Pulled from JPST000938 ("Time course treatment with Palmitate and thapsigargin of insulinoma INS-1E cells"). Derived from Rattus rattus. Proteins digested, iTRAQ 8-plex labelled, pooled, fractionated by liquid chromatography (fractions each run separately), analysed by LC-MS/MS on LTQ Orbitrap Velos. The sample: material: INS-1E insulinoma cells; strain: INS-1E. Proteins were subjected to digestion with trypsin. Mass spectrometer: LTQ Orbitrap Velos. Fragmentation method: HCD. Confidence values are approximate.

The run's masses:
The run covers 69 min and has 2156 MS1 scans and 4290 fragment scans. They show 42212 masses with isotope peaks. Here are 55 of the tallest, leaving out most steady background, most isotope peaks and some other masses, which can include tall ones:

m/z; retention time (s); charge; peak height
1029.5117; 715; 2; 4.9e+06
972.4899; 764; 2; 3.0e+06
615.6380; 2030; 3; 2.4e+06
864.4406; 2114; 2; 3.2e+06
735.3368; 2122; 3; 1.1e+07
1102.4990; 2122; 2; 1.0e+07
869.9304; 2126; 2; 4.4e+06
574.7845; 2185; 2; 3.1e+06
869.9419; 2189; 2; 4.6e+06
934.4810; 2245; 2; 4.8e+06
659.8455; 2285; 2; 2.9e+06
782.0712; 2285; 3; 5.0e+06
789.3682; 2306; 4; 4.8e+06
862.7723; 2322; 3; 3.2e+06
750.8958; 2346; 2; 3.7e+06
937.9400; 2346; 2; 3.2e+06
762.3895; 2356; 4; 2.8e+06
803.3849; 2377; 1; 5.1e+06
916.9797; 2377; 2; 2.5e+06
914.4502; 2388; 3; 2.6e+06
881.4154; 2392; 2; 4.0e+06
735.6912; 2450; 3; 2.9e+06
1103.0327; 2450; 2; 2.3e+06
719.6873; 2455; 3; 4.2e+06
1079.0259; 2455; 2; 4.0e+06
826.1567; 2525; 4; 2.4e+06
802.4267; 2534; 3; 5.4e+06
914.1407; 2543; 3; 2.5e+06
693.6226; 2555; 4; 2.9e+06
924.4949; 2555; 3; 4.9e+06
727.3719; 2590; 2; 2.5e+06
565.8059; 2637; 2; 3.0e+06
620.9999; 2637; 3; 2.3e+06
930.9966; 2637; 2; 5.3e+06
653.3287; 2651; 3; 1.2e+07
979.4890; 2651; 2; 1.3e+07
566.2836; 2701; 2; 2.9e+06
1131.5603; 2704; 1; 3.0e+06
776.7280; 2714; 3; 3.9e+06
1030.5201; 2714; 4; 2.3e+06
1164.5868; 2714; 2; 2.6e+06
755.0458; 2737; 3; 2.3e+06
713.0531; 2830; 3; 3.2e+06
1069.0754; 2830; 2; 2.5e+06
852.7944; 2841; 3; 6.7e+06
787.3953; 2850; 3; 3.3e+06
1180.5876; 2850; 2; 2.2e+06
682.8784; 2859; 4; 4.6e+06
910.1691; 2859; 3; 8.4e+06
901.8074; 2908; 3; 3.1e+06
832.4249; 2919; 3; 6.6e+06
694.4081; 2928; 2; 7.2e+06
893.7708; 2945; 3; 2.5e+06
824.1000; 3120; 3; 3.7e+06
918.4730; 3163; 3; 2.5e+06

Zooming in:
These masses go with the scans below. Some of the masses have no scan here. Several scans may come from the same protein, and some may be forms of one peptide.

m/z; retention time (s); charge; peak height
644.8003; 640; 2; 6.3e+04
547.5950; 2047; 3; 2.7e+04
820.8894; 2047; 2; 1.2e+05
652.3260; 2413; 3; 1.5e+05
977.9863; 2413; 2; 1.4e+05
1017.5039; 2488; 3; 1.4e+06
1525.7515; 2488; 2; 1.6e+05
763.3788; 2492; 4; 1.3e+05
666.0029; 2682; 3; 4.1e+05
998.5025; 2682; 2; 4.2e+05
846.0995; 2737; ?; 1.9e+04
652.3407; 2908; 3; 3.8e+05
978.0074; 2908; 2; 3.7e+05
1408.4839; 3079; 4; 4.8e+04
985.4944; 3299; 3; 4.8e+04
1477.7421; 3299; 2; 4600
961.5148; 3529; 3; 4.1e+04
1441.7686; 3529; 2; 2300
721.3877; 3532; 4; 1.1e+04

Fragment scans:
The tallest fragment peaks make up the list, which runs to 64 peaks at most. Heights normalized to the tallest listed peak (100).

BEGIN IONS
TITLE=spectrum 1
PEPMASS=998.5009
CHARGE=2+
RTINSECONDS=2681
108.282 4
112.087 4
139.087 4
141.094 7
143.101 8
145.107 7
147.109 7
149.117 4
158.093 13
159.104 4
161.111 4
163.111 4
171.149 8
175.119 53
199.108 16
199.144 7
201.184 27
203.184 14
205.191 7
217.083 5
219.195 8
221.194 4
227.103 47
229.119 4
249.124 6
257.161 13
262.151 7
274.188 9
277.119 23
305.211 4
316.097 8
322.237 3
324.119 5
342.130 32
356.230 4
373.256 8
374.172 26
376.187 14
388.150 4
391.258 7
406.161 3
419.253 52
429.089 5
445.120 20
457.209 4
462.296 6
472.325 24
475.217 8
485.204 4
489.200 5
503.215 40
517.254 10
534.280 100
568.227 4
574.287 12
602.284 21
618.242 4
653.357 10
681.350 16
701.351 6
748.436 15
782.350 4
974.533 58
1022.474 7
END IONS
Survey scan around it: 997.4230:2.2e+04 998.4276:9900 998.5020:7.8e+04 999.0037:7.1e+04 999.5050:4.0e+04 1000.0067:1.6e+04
Candidates, best first:
1) [+304.2054]-NDFPEDPEFEVVVR, 99%
Protein: Phosphatidylinositol 4-kinase type 2-alpha (Pi4k2a, Q99M64, Rattus norvegicus)
Ion assignments:
* 175.119 = y1
* 274.188 = y2
* 373.256 = y3
* 472.325 = y4
* 748.436 = y6
* 974.533 = y8
* 419.253 = b1
* 534.280 = b2
* 681.350 = b3
* 1022.474 = b6
* 158.093 = y1-NH3
* 257.161 = y2-NH3
* 356.230 = y3-NH3
* 517.254 = b2-NH3
* 391.258 = a1
* 653.357 = a3
* 171.149 = internal-VV-CO
* 199.108 = internal-PE-CO
* 199.144 = internal-VV
* 227.103 = internal-PE
* 229.119 = internal-EV
* 249.124 = internal-EF-CO
* 277.119 = internal-EF
* 324.119 = internal-PED-H2O
* 342.130 = internal-PED
* 374.172 = internal-FPE
* 376.187 = internal-FEV
* 388.150 = internal-EFE-H2O
* 406.161 = internal-EFE
* 489.200 = internal-DFPE
* 503.215 = internal-PEFE
* 568.227 = internal-PEDPE
* 602.284 = internal-PEFEV
* 701.351 = internal-PEFEVV
* 112.087 = immonium R-NH3
* 305.211 = intact tag

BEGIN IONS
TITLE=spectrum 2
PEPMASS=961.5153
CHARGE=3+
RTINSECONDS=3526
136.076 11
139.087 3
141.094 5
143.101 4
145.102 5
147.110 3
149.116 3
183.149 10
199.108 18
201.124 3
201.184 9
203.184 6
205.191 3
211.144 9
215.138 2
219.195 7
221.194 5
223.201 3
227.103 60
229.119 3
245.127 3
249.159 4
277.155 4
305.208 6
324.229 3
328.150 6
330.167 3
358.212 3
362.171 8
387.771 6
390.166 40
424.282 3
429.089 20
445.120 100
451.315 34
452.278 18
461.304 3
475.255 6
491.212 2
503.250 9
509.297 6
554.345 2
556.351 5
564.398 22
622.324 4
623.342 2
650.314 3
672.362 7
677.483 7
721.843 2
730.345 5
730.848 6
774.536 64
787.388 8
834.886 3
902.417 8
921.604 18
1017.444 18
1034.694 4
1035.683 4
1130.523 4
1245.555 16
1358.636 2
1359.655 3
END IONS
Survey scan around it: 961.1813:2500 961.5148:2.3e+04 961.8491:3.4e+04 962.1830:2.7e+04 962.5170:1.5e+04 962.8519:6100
Candidates, best first:
1) [+304.2054]-FGYDDDLDLTPEYLFPLLK[+304.2054], 99%
Protein: Mitochondrial Rho GTPase (Rhot1, A1L1L6, Rattus norvegicus)
Ion assignments:
* 451.315 = y1
* 564.398 = y2
* 677.483 = y3
* 774.536 = y4
* 387.771 = y4^2
* 921.604 = y5
* 461.304 = y5^2
* 1034.694 = y6
* 452.278 = b1
* 509.297 = b2
* 672.362 = b3
* 787.388 = b4
* 902.417 = b5
* 1017.444 = b6
* 1130.523 = b7
* 1245.555 = b8
* 1358.636 = b9
* 424.282 = a1
* 324.229 = internal-PLL
* 328.150 = internal-TPE
* 330.167 = internal-DLT
* 358.212 = internal-LFP
* 390.166 = internal-PEY
* 491.212 = internal-TPEY
* 503.250 = internal-PEYL
* 650.314 = internal-PEYLF
* 136.076 = immonium Y
* 305.208 = intact tag
* 1035.683 = y6+i
* 1359.655 = b9+i

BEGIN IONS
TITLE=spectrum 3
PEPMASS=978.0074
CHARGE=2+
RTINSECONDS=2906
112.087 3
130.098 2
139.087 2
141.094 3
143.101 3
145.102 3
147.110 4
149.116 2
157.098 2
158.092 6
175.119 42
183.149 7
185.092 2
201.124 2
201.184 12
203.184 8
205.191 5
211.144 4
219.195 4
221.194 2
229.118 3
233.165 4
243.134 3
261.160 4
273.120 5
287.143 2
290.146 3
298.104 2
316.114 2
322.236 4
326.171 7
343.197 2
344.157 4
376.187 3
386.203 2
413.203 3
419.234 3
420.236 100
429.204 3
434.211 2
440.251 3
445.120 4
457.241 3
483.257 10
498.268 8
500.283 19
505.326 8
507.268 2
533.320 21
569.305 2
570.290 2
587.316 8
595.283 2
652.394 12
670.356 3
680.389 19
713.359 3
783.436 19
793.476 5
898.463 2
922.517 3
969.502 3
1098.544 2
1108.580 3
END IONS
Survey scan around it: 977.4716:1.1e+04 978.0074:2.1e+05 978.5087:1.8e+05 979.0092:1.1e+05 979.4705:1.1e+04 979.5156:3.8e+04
Candidates, best first:
1) [+304.2054]-DLFIEADLM[+15.9949]SPLDR, 99%
Protein: Vacuolar protein sorting-associated protein 33B (Vps33b, Q63616, Rattus norvegicus)
Ion assignments:
* 175.119 = y1
* 290.146 = y2
* 500.283 = y4
* 587.316 = y5
* 420.236 = b1
* 533.320 = b2
* 680.389 = b3
* 793.476 = b4
* 922.517 = b5
* 1108.580 = b7
* 158.092 = y1-NH3
* 273.120 = y2-NH3
* 386.203 = y3-NH3
* 483.257 = y4-NH3
* 569.305 = y5-H2O
* 570.290 = y5-NH3
* 670.356 = y6-CH4SO
* 783.436 = y7-CH4SO
* 898.463 = y8-CH4SO
* 1098.544 = y10-CH4SO
* 505.326 = a2
* 652.394 = a3
* 969.502 = precursor-NH3^2
* 157.098 = internal-SP-CO
* 183.149 = internal-PL-CO
* 185.092 = internal-SP
* 201.124 = internal-DL-CO
* 211.144 = internal-PL
* 229.118 = internal-DL
* 233.165 = internal-LF-CO
* 243.134 = internal-IE
* 261.160 = internal-LF
* 298.104 = internal-EAD-H2O
* 316.114 = internal-EAD
* 326.171 = internal-PLD
* 413.203 = internal-SPLD
* 429.204 = internal-IEAD
* 112.087 = immonium R-NH3

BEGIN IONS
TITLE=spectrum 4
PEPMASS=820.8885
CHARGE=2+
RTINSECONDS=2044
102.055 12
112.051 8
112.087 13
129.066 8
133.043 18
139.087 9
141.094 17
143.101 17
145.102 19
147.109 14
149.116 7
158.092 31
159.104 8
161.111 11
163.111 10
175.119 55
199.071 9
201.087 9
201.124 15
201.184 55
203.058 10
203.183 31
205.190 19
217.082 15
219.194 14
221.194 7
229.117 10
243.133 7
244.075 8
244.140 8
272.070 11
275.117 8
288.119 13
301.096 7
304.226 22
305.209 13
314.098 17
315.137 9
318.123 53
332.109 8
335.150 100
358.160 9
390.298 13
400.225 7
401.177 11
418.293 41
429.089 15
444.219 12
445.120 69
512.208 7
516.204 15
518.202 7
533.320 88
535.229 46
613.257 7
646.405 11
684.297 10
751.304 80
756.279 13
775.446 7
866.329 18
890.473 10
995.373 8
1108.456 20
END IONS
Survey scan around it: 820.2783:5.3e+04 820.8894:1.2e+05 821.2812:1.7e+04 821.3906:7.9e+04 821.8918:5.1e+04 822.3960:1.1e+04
Candidates, best first:
1) [+304.2054]-LDIEDSEAEC[+57.0215]R, 99%
Protein: Microtubule-actin cross-linking factor 1 (Macf1, D3ZHV2, Rattus norvegicus)
Ion assignments:
* 175.119 = y1
* 335.150 = y2
* 535.229 = y4
* 751.304 = y6
* 866.329 = y7
* 995.373 = y8
* 1108.456 = y9
* 418.293 = b1
* 533.320 = b2
* 646.405 = b3
* 775.446 = b4
* 890.473 = b5
* 158.092 = y1-NH3
* 318.123 = y2-NH3
* 518.202 = y4-NH3
* 390.298 = a1
* 199.071 = internal-SE-H2O
* 201.087 = internal-EA
* 201.124 = internal-DI-CO
* 217.082 = internal-SE
* 229.117 = internal-DI
* 243.133 = internal-IE
* 288.119 = internal-SEA
* 314.098 = internal-EDS-H2O
* 332.109 = internal-EDS
* 358.160 = internal-DIE
* 102.055 = immonium E
* 112.087 = immonium R-NH3
* 133.043 = immonium C(cam)
* 305.209 = intact tag

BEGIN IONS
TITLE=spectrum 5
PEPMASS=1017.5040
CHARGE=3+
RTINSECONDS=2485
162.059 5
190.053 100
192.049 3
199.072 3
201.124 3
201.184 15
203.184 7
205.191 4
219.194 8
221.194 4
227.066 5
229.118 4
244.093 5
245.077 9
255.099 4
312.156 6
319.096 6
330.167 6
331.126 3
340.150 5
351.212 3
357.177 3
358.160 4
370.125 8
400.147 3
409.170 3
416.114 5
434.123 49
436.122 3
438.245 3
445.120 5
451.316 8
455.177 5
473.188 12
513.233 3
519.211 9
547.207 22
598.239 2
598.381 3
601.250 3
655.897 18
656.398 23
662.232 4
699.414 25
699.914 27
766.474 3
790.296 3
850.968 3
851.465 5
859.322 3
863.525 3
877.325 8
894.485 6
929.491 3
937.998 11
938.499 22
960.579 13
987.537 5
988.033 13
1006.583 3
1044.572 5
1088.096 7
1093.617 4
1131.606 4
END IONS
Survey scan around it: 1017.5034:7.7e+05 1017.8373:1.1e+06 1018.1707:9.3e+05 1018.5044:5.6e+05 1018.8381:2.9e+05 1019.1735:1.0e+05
Candidates, best first:
1) [+42.0106]-M[+15.9949]EDIDQSSLVSSSTDSPPRPPPAFK[+304.2054], 99%
Protein: Reticulon-4 (Rtn4, Q9JK11, Rattus norvegicus)
Ion assignments:
* 451.316 = y1
* 598.381 = y2
* 766.474 = y4
* 863.525 = y5
* 960.579 = y6
* 655.897 = y9^2
* 699.414 = y10^2
* 850.968 = y13^2
* 894.485 = y14^2
* 937.998 = y15^2
* 987.537 = y16^2
* 190.053 = b1
* 319.096 = b2
* 434.123 = b3
* 547.207 = b4
* 662.232 = b5
* 790.296 = b6
* 877.325 = b7
* 929.491 = y15-NH3^2
* 255.099 = b2-CH4SO
* 370.125 = b3-CH4SO
* 416.114 = b3-H2O
* 598.239 = b5-CH4SO
* 859.322 = b7-H2O
* 162.059 = a1
* 519.211 = a4
* 201.124 = internal-SL
* 227.066 = internal-ED-H2O
* 229.118 = internal-DI
* 244.093 = internal-DQ
* 245.077 = internal-ED
* 331.126 = internal-DQS
* 340.150 = internal-EDI-H2O
* 351.212 = internal-PPR
* 357.177 = internal-IDQ
* 358.160 = internal-EDI
* 438.245 = internal-SPPR
* 473.188 = internal-EDID
* 656.398 = y9^2+i
* 699.914 = y10^2+i
* 851.465 = y13^2+i
* 938.499 = y15^2+i

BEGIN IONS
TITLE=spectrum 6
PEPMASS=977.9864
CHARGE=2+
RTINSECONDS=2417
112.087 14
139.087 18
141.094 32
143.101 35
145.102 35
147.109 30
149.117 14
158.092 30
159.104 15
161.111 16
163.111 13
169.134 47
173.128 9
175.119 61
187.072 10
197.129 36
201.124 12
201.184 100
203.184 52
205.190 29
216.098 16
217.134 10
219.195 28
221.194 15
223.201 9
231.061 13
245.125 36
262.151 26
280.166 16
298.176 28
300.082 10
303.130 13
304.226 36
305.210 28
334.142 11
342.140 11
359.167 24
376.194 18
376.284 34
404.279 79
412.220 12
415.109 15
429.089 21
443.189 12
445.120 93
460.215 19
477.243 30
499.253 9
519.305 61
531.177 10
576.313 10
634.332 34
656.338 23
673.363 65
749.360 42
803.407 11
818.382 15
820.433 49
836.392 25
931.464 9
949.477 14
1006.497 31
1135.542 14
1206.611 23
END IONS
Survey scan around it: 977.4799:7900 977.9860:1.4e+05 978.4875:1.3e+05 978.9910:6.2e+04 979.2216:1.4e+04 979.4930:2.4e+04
Candidates, best first:
1) [+304.2054]-VDDDSLGEFPVTNSR, 99%
Protein: Double PHD fingers 2 (Dpf2, A0ABK0LDI8, Rattus norvegicus)
Ion assignments:
* 175.119 = y1
* 262.151 = y2
* 376.194 = y3
* 477.243 = y4
* 576.313 = y5
* 673.363 = y6
* 820.433 = y7
* 1206.611 = y11
* 404.279 = b1
* 519.305 = b2
* 634.332 = b3
* 749.360 = b4
* 836.392 = b5
* 949.477 = b6
* 1006.497 = b7
* 1135.542 = b8
* 158.092 = y1-NH3
* 245.125 = y2-NH3
* 359.167 = y3-NH3
* 460.215 = y4-NH3
* 656.338 = y6-NH3
* 803.407 = y7-NH3
* 818.382 = b5-H2O
* 931.464 = b6-H2O
* 376.284 = a1
* 169.134 = internal-PV-CO
* 173.128 = internal-SL-CO
* 187.072 = internal-GE
* 197.129 = internal-PV
* 201.124 = internal-SL
* 216.098 = internal-TN
* 231.061 = internal-DD
* 280.166 = internal-PVT-H2O
* 298.176 = internal-PVT
* 303.130 = internal-TNS
* 334.142 = internal-GEF
* 412.220 = internal-PVTN
* 499.253 = internal-PVTNS
* 112.087 = immonium R-NH3
* 305.210 = intact tag

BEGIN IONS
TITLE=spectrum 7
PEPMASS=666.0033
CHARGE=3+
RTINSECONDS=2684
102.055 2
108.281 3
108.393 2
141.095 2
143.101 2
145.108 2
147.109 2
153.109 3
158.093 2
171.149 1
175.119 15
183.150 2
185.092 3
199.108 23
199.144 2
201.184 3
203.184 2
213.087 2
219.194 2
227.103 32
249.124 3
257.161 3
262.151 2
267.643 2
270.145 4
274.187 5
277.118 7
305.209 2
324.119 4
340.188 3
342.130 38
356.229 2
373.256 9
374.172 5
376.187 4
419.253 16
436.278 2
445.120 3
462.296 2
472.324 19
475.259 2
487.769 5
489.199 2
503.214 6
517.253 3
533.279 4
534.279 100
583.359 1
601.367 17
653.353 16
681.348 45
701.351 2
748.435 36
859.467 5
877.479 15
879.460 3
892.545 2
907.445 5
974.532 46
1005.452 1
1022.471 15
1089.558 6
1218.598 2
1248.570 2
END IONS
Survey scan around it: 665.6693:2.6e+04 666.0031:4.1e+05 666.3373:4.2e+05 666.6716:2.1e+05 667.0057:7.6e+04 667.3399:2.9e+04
The same neutral mass as scan 1, in a different charge state and at about the same time. Recurring here: that scan's b3, b6, y1, y2, y3, y4, y6 and y8.
Candidates, best first:
1) [+304.2054]-NDFPEDPEFEVVVR, 99%
Protein: Phosphatidylinositol 4-kinase type 2-alpha (Pi4k2a, Q99M64, Rattus norvegicus)
Ion assignments:
* 175.119 = y1
* 274.187 = y2
* 373.256 = y3
* 472.324 = y4
* 601.367 = y5
* 748.435 = y6
* 877.479 = y7
* 974.532 = y8
* 487.769 = y8^2
* 1089.558 = y9
* 1218.598 = y10
* 419.253 = b1
* 534.279 = b2
* 681.348 = b3
* 907.445 = b5
* 1022.471 = b6
* 1248.570 = b8
* 158.093 = y1-NH3
* 257.161 = y2-NH3
* 356.229 = y3-NH3
* 583.359 = y5-H2O
* 859.467 = y7-H2O
* 517.253 = b2-NH3
* 1005.452 = b6-NH3
* 653.353 = a3
* 879.460 = a5
* 171.149 = internal-VV-CO
* 185.092 = internal-DP-CO
* 199.108 = internal-PE-CO
* 199.144 = internal-VV
* 213.087 = internal-DP
* 227.103 = internal-PE
* 249.124 = internal-EF-CO
* 277.118 = internal-EF
* 324.119 = internal-PED-H2O
* 342.130 = internal-PED
* 374.172 = internal-FPE
* 376.187 = internal-FEV
* 475.259 = internal-FEVV
* 489.199 = internal-DFPE
* 503.214 = internal-PEFE
* 701.351 = internal-PEFEVV
* 102.055 = immonium E
* 305.209 = intact tag

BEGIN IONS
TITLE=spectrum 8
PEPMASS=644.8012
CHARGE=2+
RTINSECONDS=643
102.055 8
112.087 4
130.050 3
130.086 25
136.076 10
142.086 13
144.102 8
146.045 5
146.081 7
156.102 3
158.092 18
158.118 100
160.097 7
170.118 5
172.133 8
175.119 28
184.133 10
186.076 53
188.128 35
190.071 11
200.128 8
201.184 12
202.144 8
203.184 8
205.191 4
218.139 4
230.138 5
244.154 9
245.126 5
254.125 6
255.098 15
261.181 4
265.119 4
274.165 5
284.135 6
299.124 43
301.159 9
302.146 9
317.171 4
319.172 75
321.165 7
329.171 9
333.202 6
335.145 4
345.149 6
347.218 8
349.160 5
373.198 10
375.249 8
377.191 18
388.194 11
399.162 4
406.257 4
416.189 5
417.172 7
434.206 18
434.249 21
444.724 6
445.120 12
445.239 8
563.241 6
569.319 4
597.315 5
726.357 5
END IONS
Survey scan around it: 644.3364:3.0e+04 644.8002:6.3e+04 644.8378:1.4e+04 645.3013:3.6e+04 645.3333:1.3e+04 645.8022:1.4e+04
Candidates, best first:
1) [+304.2054]-EYEEDGSR, 99%
Protein: Beta-centractin (Actr1b, B2RYJ7, Rattus norvegicus)
Ion assignments:
* 175.119 = y1
* 319.172 = y3
* 434.206 = y4
* 563.241 = y5
* 434.249 = b1
* 597.315 = b2
* 726.357 = b3
* 158.092 = y1-NH3
* 245.126 = y2-NH3
* 301.159 = y3-H2O
* 302.146 = y3-NH3
* 416.189 = y4-H2O
* 417.172 = y4-NH3
* 406.257 = a1
* 569.319 = a2
* 102.055 = immonium E
* 112.087 = immonium R-NH3
* 136.076 = immonium Y

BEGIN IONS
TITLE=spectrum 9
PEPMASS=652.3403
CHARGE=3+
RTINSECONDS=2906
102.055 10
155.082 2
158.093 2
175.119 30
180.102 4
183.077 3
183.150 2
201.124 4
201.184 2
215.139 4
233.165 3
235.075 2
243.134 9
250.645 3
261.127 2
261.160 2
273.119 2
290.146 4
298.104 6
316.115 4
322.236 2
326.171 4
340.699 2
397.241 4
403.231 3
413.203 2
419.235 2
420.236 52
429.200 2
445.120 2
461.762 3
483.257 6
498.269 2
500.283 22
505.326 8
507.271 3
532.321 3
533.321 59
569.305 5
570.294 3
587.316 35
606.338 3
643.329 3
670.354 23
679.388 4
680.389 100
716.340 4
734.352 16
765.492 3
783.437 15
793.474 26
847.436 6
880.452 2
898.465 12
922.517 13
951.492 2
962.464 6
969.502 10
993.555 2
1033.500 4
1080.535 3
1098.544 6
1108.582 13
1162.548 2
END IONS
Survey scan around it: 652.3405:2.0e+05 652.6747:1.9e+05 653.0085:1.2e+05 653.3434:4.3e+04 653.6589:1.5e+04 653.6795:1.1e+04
Same neutral mass as scan 3, in a different charge state and at about the same time. The peaks in common include scan 3's b3, b4, b5, b7, y1, y2, y4 and y5.
Candidates, best first:
1) [+304.2054]-DLFIEADLM[+15.9949]SPLDR, 99%
Protein: Vacuolar protein sorting-associated protein 33B (Vps33b, Q63616, Rattus norvegicus)
Ion assignments:
* 175.119 = y1
* 290.146 = y2
* 403.231 = y3
* 500.283 = y4
* 250.645 = y4^2
* 587.316 = y5
* 734.352 = y6
* 847.436 = y7
* 962.464 = y8
* 1033.500 = y9
* 1162.548 = y10
* 420.236 = b1
* 533.321 = b2
* 680.389 = b3
* 793.474 = b4
* 922.517 = b5
* 993.555 = b6
* 1108.582 = b7
* 158.093 = y1-NH3
* 273.119 = y2-NH3
* 483.257 = y4-NH3
* 569.305 = y5-H2O
* 570.294 = y5-NH3
* 670.354 = y6-CH4SO
* 716.340 = y6-H2O
* 783.437 = y7-CH4SO
* 898.465 = y8-CH4SO
* 969.502 = y9-CH4SO
* 1098.544 = y10-CH4SO
* 505.326 = a2
* 765.492 = a4
* 215.139 = internal-IE-CO
* 233.165 = internal-LF-CO
* 235.075 = internal-M[+15.9949]S
* 243.134 = internal-IE
* 261.127 = internal-LM[+15.9949]
* 261.160 = internal-LF
* 298.104 = internal-EAD-H2O
* 316.115 = internal-EAD
* 326.171 = internal-PLD
* 413.203 = internal-SPLD
* 429.200 = internal-IEAD
* 102.055 = immonium E

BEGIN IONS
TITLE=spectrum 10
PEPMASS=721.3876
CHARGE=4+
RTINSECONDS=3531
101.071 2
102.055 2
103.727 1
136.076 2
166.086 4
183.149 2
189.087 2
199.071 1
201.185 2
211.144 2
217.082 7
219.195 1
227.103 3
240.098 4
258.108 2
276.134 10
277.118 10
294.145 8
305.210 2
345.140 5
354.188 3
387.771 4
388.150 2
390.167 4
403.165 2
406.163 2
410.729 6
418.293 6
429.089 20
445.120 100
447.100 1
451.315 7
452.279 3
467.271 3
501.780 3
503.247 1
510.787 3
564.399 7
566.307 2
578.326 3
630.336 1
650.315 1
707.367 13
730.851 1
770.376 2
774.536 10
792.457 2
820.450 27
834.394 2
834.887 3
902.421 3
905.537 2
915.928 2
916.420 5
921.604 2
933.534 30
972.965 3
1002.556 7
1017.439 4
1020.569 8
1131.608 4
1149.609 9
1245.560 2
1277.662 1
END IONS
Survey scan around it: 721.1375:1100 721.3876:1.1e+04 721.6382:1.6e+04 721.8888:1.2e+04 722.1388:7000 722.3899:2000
The same neutral mass as scan 2, at another charge and at about the same time. The peaks in common include scan 2's b5, b6, b8, y1, y2, y4, y4^2 and y5.
Candidates, best first:
1) [+304.2054]-FGYDDDLDLTPEYLFPLLK[+304.2054], 90%
Protein: Mitochondrial Rho GTPase (Rhot1, A1L1L6, Rattus norvegicus)
Ion assignments:
* 451.315 = y1
* 564.399 = y2
* 774.536 = y4
* 387.771 = y4^2
* 921.604 = y5
* 933.534 = y13^2
* 452.279 = b1
* 902.421 = b5
* 1017.439 = b6
* 1245.560 = b8
* 102.055 = immonium E
* 136.076 = immonium Y
* 305.210 = intact tag

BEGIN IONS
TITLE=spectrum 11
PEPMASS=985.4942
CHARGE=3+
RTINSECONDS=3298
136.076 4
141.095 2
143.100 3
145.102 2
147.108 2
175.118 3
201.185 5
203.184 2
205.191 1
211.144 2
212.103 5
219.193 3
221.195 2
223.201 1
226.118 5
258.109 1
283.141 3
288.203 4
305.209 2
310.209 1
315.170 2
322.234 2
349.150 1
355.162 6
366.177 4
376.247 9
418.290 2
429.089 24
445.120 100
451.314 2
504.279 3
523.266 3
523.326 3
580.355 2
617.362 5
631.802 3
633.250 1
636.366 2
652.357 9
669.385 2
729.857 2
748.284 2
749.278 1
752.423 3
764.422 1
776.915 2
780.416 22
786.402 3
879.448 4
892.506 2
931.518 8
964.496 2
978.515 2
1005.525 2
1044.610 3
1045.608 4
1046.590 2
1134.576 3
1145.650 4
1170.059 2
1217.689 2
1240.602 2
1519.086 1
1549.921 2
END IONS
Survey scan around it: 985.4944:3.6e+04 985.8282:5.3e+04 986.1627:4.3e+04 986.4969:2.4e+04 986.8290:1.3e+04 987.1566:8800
Candidates, best first:
1) [+304.2054]-AFEQPQEYDDPNATISNILSELR, 99%
Protein: Intraflagellar transport protein 57 homolog (Ift57, D4A1V1, Rattus norvegicus)
Ion assignments:
* 175.118 = y1
* 288.203 = y2
* 504.279 = y4
* 617.362 = y5
* 931.518 = y8
* 1044.610 = y9
* 1145.650 = y10
* 376.247 = b1
* 523.326 = b2
* 652.357 = b3
* 780.416 = b4
* 1005.525 = b6
* 1134.576 = b7
* 752.423 = a4
* 283.141 = internal-PNA
* 315.170 = internal-ISN
* 355.162 = internal-EQP
* 633.250 = internal-PQEYD
* 748.284 = internal-PQEYDD
* 136.076 = immonium Y
* 305.209 = intact tag
* 749.278 = internal-PQEYDD+i
* 1045.608 = y9+i

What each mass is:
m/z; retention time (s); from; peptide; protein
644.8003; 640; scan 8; [+304.2054]-EYEEDGSR; Actr1b
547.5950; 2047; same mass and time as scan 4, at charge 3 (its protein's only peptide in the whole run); [+304.2054]-LDIEDSEAEC[+57.0215]R; Macf1 (rests on one peptide)
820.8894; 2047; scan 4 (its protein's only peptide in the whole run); [+304.2054]-LDIEDSEAEC[+57.0215]R; Macf1 (rests on one peptide)
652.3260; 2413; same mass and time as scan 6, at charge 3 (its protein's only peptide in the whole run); [+304.2054]-VDDDSLGEFPVTNSR; Dpf2 (rests on one peptide)
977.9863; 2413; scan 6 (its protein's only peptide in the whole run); [+304.2054]-VDDDSLGEFPVTNSR; Dpf2 (rests on one peptide)
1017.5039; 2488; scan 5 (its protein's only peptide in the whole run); [+42.0106]-M[+15.9949]EDIDQSSLVSSSTDSPPRPPPAFK[+304.2054]; Rtn4 (rests on one peptide)
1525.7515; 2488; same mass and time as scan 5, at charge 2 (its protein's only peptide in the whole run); [+42.0106]-M[+15.9949]EDIDQSSLVSSSTDSPPRPPPAFK[+304.2054]; Rtn4 (rests on one peptide)
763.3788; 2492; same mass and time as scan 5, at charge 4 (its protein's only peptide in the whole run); [+42.0106]-M[+15.9949]EDIDQSSLVSSSTDSPPRPPPAFK[+304.2054]; Rtn4 (rests on one peptide)
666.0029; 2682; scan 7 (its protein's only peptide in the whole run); [+304.2054]-NDFPEDPEFEVVVR; Pi4k2a (rests on one peptide)
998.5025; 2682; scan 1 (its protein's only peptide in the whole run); [+304.2054]-NDFPEDPEFEVVVR; Pi4k2a (rests on one peptide)
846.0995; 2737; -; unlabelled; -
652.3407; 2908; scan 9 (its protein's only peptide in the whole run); [+304.2054]-DLFIEADLM[+15.9949]SPLDR; Vps33b (rests on one peptide)
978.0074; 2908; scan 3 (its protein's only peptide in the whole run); [+304.2054]-DLFIEADLM[+15.9949]SPLDR; Vps33b (rests on one peptide)
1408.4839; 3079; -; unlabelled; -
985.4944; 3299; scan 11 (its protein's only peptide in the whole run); [+304.2054]-AFEQPQEYDDPNATISNILSELR; Ift57 (rests on one peptide)
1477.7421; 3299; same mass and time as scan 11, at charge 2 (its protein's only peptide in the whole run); [+304.2054]-AFEQPQEYDDPNATISNILSELR; Ift57 (rests on one peptide)
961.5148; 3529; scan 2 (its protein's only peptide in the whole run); [+304.2054]-FGYDDDLDLTPEYLFPLLK[+304.2054]; Rhot1 (rests on one peptide)
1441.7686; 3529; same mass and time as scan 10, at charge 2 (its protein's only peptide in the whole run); [+304.2054]-FGYDDDLDLTPEYLFPLLK[+304.2054]; Rhot1 (rests on one peptide)
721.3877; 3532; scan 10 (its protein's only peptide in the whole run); [+304.2054]-FGYDDDLDLTPEYLFPLLK[+304.2054]; Rhot1 (rests on one peptide)